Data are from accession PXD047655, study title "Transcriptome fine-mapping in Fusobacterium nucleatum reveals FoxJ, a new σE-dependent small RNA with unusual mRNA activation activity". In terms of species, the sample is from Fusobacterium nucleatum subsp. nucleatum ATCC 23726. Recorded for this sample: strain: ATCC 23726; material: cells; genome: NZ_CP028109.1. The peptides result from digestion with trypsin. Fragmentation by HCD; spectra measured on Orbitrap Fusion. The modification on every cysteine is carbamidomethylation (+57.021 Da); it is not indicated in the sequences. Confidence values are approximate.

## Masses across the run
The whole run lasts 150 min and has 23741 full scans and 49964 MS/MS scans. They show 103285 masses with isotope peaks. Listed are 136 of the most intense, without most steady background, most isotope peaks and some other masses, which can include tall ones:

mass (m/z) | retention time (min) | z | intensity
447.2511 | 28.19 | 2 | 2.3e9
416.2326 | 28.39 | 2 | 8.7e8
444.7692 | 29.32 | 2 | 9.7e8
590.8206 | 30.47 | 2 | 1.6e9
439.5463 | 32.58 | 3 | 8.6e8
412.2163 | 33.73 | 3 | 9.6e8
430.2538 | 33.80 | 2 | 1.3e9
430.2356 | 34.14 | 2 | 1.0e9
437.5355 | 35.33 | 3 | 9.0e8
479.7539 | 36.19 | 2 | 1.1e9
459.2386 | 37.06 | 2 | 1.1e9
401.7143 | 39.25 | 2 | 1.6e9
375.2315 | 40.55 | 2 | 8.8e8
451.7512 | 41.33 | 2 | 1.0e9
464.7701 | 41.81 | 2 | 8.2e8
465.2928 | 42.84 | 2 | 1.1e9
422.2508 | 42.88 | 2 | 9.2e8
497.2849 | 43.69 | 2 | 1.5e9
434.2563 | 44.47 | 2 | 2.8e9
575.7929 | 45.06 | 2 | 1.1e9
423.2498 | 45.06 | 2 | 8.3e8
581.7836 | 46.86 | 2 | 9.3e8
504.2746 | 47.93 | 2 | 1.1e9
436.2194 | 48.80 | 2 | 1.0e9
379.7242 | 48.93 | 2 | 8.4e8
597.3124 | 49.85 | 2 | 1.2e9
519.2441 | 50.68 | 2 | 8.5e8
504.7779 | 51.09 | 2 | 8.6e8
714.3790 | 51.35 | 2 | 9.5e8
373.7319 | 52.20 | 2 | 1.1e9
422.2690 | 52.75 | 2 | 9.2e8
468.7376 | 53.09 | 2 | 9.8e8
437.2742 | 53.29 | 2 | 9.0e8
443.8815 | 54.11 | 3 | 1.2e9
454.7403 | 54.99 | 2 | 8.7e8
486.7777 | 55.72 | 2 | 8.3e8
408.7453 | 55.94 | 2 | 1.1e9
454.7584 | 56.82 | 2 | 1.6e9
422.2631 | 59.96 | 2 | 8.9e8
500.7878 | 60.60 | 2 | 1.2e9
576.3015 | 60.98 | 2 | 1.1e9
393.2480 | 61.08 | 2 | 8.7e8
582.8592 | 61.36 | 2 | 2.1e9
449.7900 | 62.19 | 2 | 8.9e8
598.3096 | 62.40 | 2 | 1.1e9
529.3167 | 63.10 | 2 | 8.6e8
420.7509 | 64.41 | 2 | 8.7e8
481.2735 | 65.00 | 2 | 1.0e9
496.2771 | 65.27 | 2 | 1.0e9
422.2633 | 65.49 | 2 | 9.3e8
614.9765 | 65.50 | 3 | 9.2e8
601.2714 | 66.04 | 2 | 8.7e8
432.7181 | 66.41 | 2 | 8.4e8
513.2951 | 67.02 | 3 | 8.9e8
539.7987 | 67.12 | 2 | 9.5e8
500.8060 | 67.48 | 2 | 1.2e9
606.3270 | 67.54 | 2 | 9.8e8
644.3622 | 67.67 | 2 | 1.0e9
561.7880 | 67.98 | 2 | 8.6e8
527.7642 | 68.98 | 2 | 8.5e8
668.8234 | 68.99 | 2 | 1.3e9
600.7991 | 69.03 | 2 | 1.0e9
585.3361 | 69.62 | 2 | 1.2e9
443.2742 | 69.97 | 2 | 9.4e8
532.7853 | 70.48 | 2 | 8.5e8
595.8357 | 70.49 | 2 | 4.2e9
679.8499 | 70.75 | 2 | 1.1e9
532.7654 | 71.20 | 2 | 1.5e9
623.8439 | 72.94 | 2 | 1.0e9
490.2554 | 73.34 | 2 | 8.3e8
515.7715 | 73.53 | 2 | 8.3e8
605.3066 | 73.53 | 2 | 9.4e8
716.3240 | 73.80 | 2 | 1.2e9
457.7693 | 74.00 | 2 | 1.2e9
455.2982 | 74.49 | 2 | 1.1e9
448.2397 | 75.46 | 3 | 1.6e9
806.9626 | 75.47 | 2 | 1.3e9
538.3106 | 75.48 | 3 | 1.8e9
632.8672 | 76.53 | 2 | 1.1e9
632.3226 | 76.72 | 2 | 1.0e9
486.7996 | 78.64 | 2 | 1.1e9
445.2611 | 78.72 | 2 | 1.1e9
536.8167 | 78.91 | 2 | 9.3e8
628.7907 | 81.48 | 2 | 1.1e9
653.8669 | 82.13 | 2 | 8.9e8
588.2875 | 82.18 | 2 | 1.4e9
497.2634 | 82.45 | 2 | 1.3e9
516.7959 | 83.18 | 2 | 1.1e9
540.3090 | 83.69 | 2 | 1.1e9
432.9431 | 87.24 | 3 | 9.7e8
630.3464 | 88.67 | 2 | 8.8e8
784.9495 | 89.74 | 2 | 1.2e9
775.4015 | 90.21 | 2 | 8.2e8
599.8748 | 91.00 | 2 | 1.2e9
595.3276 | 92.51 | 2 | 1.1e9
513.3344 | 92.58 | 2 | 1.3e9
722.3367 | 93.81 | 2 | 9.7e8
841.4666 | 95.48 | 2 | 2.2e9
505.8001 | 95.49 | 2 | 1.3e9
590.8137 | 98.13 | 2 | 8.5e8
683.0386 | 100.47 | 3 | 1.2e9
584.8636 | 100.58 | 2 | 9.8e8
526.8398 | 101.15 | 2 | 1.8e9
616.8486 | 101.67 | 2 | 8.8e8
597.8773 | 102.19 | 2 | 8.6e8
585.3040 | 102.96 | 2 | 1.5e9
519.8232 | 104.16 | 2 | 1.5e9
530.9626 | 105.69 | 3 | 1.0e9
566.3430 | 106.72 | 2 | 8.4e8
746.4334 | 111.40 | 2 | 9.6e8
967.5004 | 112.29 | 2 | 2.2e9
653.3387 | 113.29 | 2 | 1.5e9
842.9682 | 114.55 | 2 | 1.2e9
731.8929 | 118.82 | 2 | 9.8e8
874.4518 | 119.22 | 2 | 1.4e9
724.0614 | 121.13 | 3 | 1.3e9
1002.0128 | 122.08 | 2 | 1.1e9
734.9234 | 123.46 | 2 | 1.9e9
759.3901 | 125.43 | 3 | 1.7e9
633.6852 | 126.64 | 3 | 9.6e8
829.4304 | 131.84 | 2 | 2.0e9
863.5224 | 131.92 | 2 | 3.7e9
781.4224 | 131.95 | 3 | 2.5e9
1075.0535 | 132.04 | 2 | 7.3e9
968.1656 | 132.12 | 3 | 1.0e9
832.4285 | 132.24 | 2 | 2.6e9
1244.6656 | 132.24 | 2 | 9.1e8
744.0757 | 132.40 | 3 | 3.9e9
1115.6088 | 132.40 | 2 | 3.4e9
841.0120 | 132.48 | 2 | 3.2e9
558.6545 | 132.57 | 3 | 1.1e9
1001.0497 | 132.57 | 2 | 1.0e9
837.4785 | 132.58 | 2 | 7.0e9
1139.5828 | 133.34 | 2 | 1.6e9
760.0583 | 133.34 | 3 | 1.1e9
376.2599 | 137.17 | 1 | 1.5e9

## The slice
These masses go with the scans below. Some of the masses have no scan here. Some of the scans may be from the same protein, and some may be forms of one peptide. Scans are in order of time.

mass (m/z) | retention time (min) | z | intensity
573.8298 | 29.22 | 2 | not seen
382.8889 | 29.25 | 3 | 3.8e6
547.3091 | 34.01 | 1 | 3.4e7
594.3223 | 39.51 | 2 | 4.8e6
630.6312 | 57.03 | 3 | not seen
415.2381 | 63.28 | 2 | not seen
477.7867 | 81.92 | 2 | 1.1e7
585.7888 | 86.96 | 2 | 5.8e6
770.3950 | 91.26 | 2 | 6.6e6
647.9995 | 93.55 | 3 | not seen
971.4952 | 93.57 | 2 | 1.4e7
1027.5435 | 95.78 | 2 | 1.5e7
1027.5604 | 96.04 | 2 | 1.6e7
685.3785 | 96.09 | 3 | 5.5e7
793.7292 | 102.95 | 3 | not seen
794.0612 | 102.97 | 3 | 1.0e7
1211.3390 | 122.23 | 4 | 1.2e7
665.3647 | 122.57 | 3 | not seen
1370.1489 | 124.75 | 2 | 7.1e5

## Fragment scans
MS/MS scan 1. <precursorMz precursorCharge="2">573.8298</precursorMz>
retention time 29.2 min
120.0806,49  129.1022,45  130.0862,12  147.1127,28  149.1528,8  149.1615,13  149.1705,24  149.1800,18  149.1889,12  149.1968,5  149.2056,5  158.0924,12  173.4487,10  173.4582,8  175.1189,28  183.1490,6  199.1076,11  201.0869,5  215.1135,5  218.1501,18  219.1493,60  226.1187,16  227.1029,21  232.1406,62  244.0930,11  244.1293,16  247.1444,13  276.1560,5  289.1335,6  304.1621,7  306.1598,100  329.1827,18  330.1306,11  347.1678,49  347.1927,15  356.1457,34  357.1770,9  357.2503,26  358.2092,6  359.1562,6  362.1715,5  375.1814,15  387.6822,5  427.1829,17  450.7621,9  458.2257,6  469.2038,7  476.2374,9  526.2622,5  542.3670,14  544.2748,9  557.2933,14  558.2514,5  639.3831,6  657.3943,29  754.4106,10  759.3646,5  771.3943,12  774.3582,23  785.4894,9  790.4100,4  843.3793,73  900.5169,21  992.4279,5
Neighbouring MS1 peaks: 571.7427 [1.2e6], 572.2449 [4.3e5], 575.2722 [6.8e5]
Labelled peaks: 120.08 is F immonium, 129.10 is y1-H2O, 130.09 is y1-NH3, 147.11 is y1, 219.15 is a2, 247.14 is b2, 357.25 is y3, 359.16 is DKD internal, 362.17 is b3, 450.76 is y8++, 458.23 is VDKD internal, 542.37 is y5, 639.38 is y6-H2O, 657.39 is y6, 785.49 is y7, 790.41 is b7, 900.52 is y8
Peptide call: FVDKDGKPIK
Reliability: very strong

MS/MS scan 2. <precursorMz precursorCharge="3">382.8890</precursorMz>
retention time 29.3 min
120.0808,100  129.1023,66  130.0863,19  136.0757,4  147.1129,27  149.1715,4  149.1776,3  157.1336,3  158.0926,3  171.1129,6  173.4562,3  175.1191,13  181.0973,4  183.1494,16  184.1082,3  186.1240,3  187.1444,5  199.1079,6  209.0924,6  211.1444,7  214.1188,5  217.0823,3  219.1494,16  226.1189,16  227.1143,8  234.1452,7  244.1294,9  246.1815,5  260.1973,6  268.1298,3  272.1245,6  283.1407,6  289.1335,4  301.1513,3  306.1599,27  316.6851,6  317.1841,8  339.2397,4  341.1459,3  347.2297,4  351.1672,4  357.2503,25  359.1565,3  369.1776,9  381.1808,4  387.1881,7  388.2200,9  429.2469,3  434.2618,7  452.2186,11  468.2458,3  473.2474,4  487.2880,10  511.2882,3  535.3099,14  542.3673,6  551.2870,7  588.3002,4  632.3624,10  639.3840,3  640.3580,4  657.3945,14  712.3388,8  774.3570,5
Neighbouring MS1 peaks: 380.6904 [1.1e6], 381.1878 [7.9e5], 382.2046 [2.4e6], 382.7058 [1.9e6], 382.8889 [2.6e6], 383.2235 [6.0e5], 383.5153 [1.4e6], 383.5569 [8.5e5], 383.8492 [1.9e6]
The same neutral mass as scan 1, in a different charge state and at about the same time. Recurring here: scan 1's y1, y3, y5 and y6.
Labelled peaks: 120.08 is F immonium, 129.10 is y1-H2O, 130.09 is y1-NH3, 147.11 is y1, 219.15 is a2, 260.20 is y2, 301.15 is KDG internal, 339.24 is y3-H2O, 357.25 is y3, 359.16 is DKD internal, 429.25 is KDGK internal, 542.37 is y5, 639.38 is y6-H2O, 657.39 is y6
Peptide call: FVDKDGKPIK
Reliability: very strong

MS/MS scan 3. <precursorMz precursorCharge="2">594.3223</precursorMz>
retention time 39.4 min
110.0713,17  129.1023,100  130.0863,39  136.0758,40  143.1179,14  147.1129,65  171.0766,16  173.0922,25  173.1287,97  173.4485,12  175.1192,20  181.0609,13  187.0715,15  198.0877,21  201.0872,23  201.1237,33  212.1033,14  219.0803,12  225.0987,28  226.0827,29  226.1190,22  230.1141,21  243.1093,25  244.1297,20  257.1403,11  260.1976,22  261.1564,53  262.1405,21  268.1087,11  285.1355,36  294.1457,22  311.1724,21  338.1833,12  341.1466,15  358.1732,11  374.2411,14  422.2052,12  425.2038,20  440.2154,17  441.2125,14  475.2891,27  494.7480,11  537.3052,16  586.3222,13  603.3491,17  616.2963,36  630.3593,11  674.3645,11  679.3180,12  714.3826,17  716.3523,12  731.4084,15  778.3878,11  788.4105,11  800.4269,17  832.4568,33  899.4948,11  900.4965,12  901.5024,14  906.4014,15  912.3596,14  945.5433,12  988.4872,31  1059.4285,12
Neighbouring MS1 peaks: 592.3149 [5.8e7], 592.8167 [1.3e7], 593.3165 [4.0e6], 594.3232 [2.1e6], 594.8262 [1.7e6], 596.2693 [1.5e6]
Labelled peaks: 129.10 is y1-H2O, 130.09 is y1-NH3, 147.11 is y1, 225.10 is b2-H2O, 226.08 is b2-NH3, 243.11 is b2, 244.13 is y2-NH3, 261.16 is y2, 338.18 is b3-H2O, 358.17 is TQQ internal, 374.24 is y3, 440.22 is b4-NH3, 475.29 is y4, 586.32 is y5-NH3, 603.35 is y5, 714.38 is y6-NH3, 731.41 is y6, 832.46 is y7, 945.54 is y8
Peptide call: QNITQQTINK
Reliability: very strong

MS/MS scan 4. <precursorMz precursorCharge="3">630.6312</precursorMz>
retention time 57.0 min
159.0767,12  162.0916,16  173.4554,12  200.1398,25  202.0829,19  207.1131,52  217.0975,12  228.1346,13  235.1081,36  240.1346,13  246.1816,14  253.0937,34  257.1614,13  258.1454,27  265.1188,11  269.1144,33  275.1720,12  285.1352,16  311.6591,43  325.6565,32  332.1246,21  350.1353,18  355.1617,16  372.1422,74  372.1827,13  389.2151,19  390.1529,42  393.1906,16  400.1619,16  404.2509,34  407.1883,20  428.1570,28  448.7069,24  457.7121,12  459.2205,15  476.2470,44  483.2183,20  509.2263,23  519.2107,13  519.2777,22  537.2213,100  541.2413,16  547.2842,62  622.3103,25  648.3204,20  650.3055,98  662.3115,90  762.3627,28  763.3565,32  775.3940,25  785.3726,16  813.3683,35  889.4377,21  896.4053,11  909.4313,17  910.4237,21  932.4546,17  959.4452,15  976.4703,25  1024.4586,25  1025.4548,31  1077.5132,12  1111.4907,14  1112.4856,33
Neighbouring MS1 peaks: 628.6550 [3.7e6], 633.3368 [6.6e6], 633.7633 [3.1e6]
Labelled peaks: 159.08 is AS internal, 200.14 is NL-CO internal, 202.08 is SN internal, 228.13 is NL internal, 253.09 is b2, 257.16 is y2-H2O, 258.15 is y2-NH3, 265.12 is YT internal, 269.11 is b4++, 275.17 is y2, 285.14 is HF internal, 325.66 is b5++, 372.14 is b3-H2O, 389.22 is y3, 390.15 is b3, 400.16 is DHF internal, 407.19 is b6++, 448.71 is b7-H2O++, 457.71 is b7++, 459.22 is y4-NH3, 476.25 is y4, 509.23 is a4, 519.21 is b4-H2O, 537.22 is b4, 547.28 is y5, 622.31 is a5, 650.31 is b5, 662.31 is y6, 775.39 is y7, 785.37 is a6, 813.37 is b6, 889.44 is y8, 896.41 is b7-H2O, 959.45 is y9-NH3, 976.47 is y9, 1077.51 is y10
Peptide call: HDHFLYTSNLDASNQK
Reliability: very strong

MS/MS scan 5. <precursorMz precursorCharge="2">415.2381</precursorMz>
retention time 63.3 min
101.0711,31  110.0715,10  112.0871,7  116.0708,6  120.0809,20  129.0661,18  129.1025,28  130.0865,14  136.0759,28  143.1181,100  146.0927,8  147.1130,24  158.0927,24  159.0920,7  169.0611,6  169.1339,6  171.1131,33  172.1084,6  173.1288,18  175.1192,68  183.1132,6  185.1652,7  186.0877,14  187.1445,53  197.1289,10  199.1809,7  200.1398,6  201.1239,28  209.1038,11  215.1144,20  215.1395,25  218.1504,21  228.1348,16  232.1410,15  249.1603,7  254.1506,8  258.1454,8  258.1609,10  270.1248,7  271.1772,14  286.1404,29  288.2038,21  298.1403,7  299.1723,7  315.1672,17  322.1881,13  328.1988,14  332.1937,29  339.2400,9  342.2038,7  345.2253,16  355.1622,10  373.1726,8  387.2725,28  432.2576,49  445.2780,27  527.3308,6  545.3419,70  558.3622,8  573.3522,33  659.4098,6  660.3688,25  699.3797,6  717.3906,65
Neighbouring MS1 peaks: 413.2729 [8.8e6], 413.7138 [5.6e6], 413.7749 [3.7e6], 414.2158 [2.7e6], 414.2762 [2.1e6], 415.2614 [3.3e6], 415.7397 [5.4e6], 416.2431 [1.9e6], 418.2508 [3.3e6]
Labelled peaks: 101.07 is a2, 112.09 is R-NH3 immonium, 129.07 is b2, 158.09 is y1-NH3, 159.09 is W immonium, 175.12 is y1, 271.18 is y2-NH3, 288.20 is y2, 387.27 is y3, 573.35 is y4
Peptide call: AGQWVIR
Reliability: very strong
Probably mixed in: LGDLSLGR, charge 2, m/z 415.74; its peaks: 171.11 is b2, 232.14 is y2, 286.14 is b3, 345.23 is y3, 432.26 is y4, 545.34 is y5, 660.37 is y6, 717.39 is y7

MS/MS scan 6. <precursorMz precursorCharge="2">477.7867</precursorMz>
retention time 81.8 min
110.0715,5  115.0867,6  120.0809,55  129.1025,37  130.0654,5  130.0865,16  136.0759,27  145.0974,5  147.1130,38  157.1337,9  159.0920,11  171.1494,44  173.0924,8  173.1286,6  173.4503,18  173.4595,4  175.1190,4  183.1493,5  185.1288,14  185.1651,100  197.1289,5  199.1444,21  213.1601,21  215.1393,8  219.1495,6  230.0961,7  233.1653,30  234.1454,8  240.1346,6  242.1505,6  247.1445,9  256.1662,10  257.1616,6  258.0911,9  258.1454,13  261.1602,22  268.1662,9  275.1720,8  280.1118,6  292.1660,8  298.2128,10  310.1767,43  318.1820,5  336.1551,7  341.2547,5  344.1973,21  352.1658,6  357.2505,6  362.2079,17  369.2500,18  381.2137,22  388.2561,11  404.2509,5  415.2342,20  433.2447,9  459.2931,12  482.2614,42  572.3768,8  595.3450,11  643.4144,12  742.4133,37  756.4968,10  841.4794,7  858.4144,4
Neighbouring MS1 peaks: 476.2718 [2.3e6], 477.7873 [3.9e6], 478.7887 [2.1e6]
Labelled peaks: 120.08 is F immonium, 129.10 is y1-H2O, 130.09 is y1-NH3, 136.08 is Y immonium, 145.10 is TA-CO internal, 147.11 is y1, 173.09 is TA internal, 185.17 is a2, 197.13 is IT-H2O internal, 213.16 is b2, 215.14 is IT internal, 219.15 is VF-CO internal, 233.17 is FI-CO internal, 247.14 is VF internal, 261.16 is FI internal, 292.17 is y2-H2O, 310.18 is y2, 336.16 is TAY internal, 344.20 is FIT-H2O internal, 362.21 is FIT internal, 381.21 is y3, 433.24 is FITA internal, 482.26 is y4, 595.35 is y5, 742.41 is y6, 841.48 is y7
Peptide call: IVFITAYK
Reliability: very strong

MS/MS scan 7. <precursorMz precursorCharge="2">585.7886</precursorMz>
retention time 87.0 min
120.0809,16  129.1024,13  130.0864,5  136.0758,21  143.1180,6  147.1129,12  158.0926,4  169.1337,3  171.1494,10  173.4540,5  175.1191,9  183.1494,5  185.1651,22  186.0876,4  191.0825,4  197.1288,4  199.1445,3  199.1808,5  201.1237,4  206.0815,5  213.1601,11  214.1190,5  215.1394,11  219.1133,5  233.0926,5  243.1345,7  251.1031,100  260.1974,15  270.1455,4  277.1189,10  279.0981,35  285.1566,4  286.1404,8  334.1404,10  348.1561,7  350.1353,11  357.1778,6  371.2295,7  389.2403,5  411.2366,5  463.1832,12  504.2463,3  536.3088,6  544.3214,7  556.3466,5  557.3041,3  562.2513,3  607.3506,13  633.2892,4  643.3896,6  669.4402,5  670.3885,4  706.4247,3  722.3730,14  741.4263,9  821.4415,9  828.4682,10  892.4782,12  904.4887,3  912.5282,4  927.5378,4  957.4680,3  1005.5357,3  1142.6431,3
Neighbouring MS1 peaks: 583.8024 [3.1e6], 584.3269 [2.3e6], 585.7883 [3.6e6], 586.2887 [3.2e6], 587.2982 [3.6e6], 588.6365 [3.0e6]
Labelled peaks: 120.08 is F immonium, 129.10 is y1-H2O, 130.09 is y1-NH3, 136.08 is Y immonium, 147.11 is y1, 215.14 is EI-CO internal, 219.11 is AF internal, 243.13 is EI internal, 251.10 is a2, 260.20 is y2, 277.12 is FE internal, 279.10 is b2, 286.14 is AVD internal, 334.14 is DAF internal, 348.16 is AFE internal, 350.14 is b3, 357.18 is AVDA internal, 371.23 is y3-H2O, 389.24 is y3, 463.18 is DAFE internal, 536.31 is y4, 607.35 is y5, 722.37 is y6, 821.44 is y7, 892.48 is y8
Peptide call: DYAVDAFEIK
Reliability: very strong

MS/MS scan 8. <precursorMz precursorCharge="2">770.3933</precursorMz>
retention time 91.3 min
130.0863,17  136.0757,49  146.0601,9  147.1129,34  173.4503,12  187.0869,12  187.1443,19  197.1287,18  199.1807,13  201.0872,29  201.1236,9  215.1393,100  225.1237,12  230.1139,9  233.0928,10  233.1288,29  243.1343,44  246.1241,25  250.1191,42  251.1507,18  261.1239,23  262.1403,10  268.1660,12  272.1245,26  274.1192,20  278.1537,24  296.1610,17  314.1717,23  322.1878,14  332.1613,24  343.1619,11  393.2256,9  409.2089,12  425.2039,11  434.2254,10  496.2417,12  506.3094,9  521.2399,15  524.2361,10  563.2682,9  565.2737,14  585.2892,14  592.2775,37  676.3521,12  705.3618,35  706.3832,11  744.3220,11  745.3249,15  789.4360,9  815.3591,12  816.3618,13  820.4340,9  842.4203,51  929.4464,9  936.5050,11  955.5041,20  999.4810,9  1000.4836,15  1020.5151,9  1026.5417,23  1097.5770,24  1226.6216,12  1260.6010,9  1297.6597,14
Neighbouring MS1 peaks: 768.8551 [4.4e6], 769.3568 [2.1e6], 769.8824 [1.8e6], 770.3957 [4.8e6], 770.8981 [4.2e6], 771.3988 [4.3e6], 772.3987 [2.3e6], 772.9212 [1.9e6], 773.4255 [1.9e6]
Labelled peaks: 130.09 is y1-NH3, 147.11 is y1, 201.09 is AE internal, 215.14 is a2, 225.12 is b2-H2O, 243.13 is b2, 251.15 is IH internal, 261.12 is y2-NH3, 272.12 is AEA internal, 278.15 is y2, 296.16 is b3-H2O, 314.17 is b3, 322.19 is AIH internal, 343.16 is AEAA internal, 393.23 is AAIH internal, 425.20 is b4-H2O, 496.24 is b5-H2O, 521.24 is y4, 585.29 is b6, 592.28 is y5, 705.36 is y6, 842.42 is y7, 955.50 is y8, 1026.54 is y9, 1097.58 is y10, 1226.62 is y11, 1297.66 is y12
Peptide call: ELAEAAIHLANEMK
Reliability: very strong
Probably mixed in: NYPYALAGYDFDK, charge 2, m/z 768.86; its peaks: 262.14 is y2, 409.21 is y3, 524.24 is y4, 744.32 is y6, 815.36 is y7, 999.48 is y9

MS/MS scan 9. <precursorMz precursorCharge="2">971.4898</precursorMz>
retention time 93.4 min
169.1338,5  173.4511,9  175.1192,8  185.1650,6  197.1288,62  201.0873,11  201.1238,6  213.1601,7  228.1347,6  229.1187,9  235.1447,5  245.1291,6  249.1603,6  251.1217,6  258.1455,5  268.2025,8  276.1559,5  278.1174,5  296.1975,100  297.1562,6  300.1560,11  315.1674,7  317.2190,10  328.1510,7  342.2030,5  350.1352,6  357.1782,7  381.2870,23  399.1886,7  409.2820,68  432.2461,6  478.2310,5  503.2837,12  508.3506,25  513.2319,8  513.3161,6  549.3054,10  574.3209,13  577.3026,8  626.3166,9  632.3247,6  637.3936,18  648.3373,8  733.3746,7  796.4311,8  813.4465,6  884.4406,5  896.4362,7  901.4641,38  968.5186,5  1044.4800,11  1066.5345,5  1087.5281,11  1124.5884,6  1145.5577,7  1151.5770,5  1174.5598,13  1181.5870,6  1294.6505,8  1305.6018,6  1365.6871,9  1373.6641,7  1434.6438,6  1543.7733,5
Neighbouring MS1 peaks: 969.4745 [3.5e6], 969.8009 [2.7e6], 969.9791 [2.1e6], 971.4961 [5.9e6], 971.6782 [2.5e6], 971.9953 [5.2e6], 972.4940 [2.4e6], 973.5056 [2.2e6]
Labelled peaks: 297.16 is b3-H2O, 315.17 is b3, 317.22 is y3, 432.25 is y4, 478.23 is b4, 549.31 is a5, 577.30 is b5, 632.32 is y6, 648.34 is b6, 733.37 is y7, 896.44 is y8, 1066.53 is y10, 1294.65 is y12, 1365.69 is y13
Peptide call: KGEYVALDAVYTAEDGLK
Reliability: strong
Probably mixed in: AEVVGIDLSNVQIEEGNR, charge 2, m/z 971.50; its peaks: 175.12 is y1, 201.09 is b2, 300.16 is b3, 1145.56 is y10, 1373.66 is y12, 1543.77 is y14

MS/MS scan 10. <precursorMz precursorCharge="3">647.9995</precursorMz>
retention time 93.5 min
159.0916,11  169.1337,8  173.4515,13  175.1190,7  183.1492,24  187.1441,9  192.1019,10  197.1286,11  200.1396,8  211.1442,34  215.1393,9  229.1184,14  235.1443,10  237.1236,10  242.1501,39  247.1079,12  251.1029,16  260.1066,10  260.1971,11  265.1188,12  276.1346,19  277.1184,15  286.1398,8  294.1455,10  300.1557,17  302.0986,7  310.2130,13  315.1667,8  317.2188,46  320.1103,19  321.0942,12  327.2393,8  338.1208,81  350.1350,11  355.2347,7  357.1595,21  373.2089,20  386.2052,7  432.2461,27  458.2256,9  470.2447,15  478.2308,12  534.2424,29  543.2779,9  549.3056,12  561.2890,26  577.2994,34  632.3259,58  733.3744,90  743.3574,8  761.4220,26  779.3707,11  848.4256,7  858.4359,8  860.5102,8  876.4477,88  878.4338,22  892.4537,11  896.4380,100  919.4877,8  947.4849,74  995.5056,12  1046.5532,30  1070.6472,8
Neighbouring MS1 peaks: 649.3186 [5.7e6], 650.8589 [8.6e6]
Same neutral mass as scan 9, at another charge and at about the same time. Recurring here: that scan's b3, b4, b5, y3, y4, y6, y7 and y8.
Labelled peaks: 229.12 is LD internal, 237.12 is YT-CO internal, 247.11 is YT-H2O internal, 260.20 is y2, 265.12 is YT internal, 286.14 is DAV internal, 300.16 is ALD internal, 302.10 is EDG internal, 315.17 is b3, 317.22 is y3, 350.14 is GEY internal, 432.25 is y4, 478.23 is b4, 543.28 is y5-H2O, 549.31 is a5, 561.29 is y5, 577.30 is b5, 632.33 is y6, 733.37 is y7, 761.42 is b7, 858.44 is b8-H2O, 876.45 is b8, 878.43 is y8-H2O, 896.44 is y8, 919.49 is a9, 947.48 is b9, 995.51 is y9, 1046.55 is b10
Peptide call: KGEYVALDAVYTAEDGLK
Reliability: very strong

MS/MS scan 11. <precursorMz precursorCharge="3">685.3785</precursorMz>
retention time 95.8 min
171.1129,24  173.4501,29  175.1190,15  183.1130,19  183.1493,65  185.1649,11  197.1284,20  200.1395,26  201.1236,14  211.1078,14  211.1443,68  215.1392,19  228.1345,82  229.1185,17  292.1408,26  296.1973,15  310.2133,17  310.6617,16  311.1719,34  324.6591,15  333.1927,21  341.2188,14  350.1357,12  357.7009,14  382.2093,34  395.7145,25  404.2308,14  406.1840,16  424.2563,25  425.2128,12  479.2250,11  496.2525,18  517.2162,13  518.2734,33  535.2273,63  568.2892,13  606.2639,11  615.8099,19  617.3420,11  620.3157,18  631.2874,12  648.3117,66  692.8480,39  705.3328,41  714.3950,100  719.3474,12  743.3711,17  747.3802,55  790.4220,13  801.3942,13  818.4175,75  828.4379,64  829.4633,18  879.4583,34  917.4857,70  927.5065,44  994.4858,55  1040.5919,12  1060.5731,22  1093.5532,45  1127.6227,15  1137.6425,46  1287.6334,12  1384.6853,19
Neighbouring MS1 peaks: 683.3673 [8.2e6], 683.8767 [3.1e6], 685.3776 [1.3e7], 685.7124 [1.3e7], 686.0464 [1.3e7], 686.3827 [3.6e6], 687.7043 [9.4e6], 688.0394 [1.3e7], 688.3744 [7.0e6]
Labelled peaks: 171.11 is b2, 292.14 is PGH internal, 310.21 is IVP internal, 311.17 is VNP internal, 333.19 is y2, 357.70 is y6++, 382.21 is PVNA internal, 404.23 is y3, 406.18 is PGHN internal, 424.26 is PLVN internal, 425.21 is NPVN internal, 518.27 is y4, 535.23 is PGHNE internal, 568.29 is PVNAW internal, 617.34 is y5, 648.31 is PGHNEI internal, 705.33 is b7, 714.40 is y6, 790.42 is a8, 801.39 is b8-NH3, 818.42 is b8, 828.44 is y7, 917.49 is b9, 927.51 is y8, 1040.59 is y9, 1127.62 is b11, 1137.64 is y10
Peptide call: VAPGHNEIVPLVNPVNAWK
Reliability: very strong

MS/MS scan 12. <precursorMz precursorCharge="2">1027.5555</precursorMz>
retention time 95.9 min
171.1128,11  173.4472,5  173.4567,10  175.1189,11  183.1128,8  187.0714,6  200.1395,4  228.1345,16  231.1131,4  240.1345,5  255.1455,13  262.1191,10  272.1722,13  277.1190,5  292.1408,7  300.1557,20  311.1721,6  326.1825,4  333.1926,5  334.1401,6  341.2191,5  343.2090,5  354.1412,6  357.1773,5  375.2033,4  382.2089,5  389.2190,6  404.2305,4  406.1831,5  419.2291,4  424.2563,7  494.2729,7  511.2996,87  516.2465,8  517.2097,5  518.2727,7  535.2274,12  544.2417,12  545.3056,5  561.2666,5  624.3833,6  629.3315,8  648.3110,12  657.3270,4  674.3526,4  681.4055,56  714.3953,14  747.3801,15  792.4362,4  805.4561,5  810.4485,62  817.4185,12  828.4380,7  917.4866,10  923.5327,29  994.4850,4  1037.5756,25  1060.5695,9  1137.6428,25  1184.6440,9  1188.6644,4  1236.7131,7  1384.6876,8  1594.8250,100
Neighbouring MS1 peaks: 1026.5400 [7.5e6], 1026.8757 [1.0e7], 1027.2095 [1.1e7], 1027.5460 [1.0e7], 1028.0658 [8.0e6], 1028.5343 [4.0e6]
Same neutral mass as scan 11, at another charge and at about the same time. Shared peaks include that scan's b2, b9, y2, y3, y4, y6, y7 and y10.
Labelled peaks: 171.11 is b2, 333.19 is y2, 404.23 is y3, 518.27 is y4, 714.40 is y6, 828.44 is y7, 917.49 is b9, 1137.64 is y10, 1236.71 is y11
Peptide call: VAPGHNEIVPLVNPVNAWK
Reliability: strong

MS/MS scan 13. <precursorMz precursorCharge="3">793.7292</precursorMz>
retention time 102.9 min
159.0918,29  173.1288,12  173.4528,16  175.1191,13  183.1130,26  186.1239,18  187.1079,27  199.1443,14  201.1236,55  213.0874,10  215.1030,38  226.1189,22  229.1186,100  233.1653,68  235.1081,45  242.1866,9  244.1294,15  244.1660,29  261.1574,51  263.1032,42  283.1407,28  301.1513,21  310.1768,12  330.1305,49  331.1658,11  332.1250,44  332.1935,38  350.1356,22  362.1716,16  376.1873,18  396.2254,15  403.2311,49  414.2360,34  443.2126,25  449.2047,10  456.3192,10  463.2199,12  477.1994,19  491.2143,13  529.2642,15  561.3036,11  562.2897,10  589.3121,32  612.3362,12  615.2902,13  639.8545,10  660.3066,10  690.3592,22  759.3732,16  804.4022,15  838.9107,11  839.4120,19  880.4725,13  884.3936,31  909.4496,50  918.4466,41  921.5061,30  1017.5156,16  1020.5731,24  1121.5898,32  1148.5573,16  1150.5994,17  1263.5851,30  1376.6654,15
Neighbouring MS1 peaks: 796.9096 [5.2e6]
Labelled peaks: 159.09 is W immonium, 201.12 is a2, 229.12 is b2, 244.13 is y2-NH3, 261.16 is y2, 301.15 is N(deam)GK internal, 310.18 is b3-H2O, 330.13 is DVD internal, 332.19 is y3, 362.17 is VDF internal, 376.19 is DFI internal, 403.23 is y4, 414.24 is IN(deam)GK internal, 443.21 is b4, 477.20 is DVDF internal, 491.21 is DFIN(deam) internal, 589.31 is y5, 690.36 is y6, 804.40 is y7, 838.91 is y15++, 839.41 is y15++ isotope, 918.45 is y8, 1017.52 is y9, 1148.56 is y10, 1263.59 is y11, 1376.67 is y12
Peptide call: IDVDFIN(deam)GKIDMVNNTWAANK
Reliability: strong

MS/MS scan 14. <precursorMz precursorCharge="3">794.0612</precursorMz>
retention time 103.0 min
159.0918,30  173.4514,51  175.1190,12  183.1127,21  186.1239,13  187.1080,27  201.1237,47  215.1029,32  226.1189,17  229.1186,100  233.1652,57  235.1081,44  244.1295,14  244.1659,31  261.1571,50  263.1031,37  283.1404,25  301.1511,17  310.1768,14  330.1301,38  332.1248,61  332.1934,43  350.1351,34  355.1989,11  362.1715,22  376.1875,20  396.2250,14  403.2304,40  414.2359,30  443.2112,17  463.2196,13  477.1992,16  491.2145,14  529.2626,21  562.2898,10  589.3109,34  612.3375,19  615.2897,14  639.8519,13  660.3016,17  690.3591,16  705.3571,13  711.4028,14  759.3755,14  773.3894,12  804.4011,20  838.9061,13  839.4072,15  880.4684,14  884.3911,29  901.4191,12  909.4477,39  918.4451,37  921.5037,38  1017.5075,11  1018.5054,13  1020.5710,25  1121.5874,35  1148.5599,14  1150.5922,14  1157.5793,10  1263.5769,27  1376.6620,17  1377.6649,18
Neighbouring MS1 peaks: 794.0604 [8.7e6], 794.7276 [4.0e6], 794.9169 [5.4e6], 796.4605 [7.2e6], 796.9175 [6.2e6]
Labelled peaks: 159.09 is W immonium, 201.12 is a2, 229.12 is b2, 244.13 is y2-NH3, 261.16 is y2, 310.18 is b3-H2O, 330.13 is DVD internal, 332.19 is y3, 362.17 is VDF internal, 376.19 is DFI internal, 403.23 is y4, 414.24 is GKLD internal, 443.21 is b4, 477.20 is DVDF internal, 589.31 is y5, 690.36 is y6, 804.40 is y7, 839.41 is y15++, 901.42 is y8-NH3, 918.45 is y8
Peptide call: IDVDFINGKLDMTNNTWAANK
Reliability: very strong

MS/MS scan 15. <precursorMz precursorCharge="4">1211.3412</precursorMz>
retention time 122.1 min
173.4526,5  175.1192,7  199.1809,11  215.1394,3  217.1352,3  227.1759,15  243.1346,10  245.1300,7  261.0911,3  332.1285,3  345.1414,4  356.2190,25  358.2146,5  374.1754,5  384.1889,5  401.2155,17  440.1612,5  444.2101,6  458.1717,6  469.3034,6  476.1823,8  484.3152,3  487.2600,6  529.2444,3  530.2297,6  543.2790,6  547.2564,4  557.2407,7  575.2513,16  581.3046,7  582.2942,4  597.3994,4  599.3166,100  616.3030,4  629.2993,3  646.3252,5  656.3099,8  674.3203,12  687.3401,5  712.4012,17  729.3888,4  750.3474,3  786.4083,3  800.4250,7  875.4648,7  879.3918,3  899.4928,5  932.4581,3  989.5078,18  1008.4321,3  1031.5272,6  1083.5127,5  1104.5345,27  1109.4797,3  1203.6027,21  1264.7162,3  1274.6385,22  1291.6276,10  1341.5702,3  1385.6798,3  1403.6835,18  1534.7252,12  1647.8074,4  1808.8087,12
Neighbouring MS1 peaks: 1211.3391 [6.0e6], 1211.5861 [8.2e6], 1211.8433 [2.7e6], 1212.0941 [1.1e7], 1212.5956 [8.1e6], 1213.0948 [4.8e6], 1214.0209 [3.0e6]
Labelled peaks: nothing assigned
Peptide call: unidentified

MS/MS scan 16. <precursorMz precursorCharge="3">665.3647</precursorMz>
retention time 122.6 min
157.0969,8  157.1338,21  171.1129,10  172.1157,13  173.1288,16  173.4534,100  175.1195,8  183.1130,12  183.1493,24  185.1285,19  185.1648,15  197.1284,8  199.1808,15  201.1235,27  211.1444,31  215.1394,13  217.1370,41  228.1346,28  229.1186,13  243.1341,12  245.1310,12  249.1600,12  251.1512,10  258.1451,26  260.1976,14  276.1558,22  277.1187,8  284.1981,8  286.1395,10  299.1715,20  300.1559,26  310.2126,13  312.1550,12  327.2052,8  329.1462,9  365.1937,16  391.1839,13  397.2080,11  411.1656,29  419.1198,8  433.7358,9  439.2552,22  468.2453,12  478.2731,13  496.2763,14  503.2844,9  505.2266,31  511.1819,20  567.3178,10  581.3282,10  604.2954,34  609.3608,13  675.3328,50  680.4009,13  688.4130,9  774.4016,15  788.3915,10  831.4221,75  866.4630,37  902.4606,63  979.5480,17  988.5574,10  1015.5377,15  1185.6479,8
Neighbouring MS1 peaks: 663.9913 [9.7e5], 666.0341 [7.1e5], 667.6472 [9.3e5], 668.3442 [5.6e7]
Labelled peaks: 157.10 is GV internal, 157.13 is a2, 171.11 is GL internal, 183.15 is PL-CO internal, 185.13 is b2, 201.12 is VE-CO internal, 211.14 is PL internal, 228.13 is AGV internal, 229.12 is VE internal, 258.15 is y2-H2O, 276.16 is y2, 284.20 is GLI internal, 286.14 is VEG internal, 299.17 is AGVA internal, 300.16 is b3, 310.21 is PLV internal, 327.21 is GVAV internal, 329.15 is VND internal, 391.18 is y3, 397.21 is DAPL internal, 439.26 is PLVE internal, 468.25 is b5, 496.28 is PLVEG internal, 505.23 is y4, 581.33 is b6, 604.30 is y5, 609.36 is PLVEGL internal, 675.33 is y6, 680.40 is b7, 774.40 is y7, 831.42 is y8, 866.46 is b9, 902.46 is y9, 979.55 is b10, 1015.54 is y10, 1185.65 is y12
Peptide call: IADAPLVEGLIAGVAVNDEK
Reliability: very strong

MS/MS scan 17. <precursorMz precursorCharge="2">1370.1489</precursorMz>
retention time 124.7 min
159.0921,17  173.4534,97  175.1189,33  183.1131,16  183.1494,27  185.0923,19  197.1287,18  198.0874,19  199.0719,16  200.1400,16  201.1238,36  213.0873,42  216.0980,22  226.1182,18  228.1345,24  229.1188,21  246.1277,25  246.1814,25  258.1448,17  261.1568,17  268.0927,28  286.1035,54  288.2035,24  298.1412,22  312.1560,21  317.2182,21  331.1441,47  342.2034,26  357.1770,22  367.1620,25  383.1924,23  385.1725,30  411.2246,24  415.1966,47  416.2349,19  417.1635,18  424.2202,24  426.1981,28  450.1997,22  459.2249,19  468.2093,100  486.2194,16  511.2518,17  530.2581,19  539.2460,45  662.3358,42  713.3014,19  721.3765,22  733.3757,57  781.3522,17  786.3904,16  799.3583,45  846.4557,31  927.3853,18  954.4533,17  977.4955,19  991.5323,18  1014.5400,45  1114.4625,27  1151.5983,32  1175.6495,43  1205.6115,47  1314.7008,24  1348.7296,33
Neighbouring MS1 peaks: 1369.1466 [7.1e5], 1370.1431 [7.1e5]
Labelled peaks: nothing assigned
Peptide call: unidentified

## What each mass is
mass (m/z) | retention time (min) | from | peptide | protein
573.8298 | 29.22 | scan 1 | FVDKDGKPIK | Nickel transporter (D5REP6)
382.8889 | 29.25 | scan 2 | FVDKDGKPIK | Nickel transporter (D5REP6)
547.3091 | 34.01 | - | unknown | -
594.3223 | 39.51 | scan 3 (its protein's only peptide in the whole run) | QNITQQTINK | Fic family protein (D5RE58) (rests on one peptide)
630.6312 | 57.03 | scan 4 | HDHFLYTSNLDASNQK | Nickel transporter (D5REP6)
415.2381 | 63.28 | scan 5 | AGQWVIR | Nickel transporter (D5REP6)
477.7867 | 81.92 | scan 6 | IVFITAYK | ypdB
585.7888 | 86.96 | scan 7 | DYAVDAFEIK | ypdB
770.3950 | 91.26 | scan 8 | ELAEAAIHLANEMK | phosphoenolpyruvate--glycerone phosphotransferase (D5RCT5)
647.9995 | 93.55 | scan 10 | KGEYVALDAVYTAEDGLK | Nickel transporter (D5REP6)
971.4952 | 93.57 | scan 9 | KGEYVALDAVYTAEDGLK | Nickel transporter (D5REP6)
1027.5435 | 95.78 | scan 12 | VAPGHNEIVPLVNPVNAWK | Nickel transporter (D5REP6)
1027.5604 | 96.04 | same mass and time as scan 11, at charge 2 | VAPGHNEIVPLVNPVNAWK | Nickel transporter (D5REP6)
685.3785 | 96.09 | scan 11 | VAPGHNEIVPLVNPVNAWK | Nickel transporter (D5REP6)
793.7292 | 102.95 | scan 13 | IDVDFIN(deam)GKIDMVNNTWAANK | Nickel transporter (D5REP6)
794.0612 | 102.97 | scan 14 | IDVDFINGKLDMTNNTWAANK | a variant or close relative of Nickel transporter (D5REP6)
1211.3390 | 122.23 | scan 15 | unknown | -
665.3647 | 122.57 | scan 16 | IADAPLVEGLIAGVAVNDEK | phosphoenolpyruvate--glycerone phosphotransferase (D5RCT5)
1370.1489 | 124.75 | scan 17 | unknown | -

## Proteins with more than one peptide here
- Scans 1, 2, 4, 5, 9, 10, 11, 12, 13 and 14: 7 peptides of Nickel transporter (HMPREF0397_1681, D5REP6) or of its close relatives.
- Scans 6 and 7: 2 peptides of LytTr DNA-binding domain protein (ypdB, D5RAY8). These scans cover residues 78-95 of its 240 residues.
- Scans 8 and 16: 2 peptides of phosphoenolpyruvate--glycerone phosphotransferase (HMPREF0397_1020, D5RCT5). These scans cover residues 12-25 and 94-113 of its 134 residues.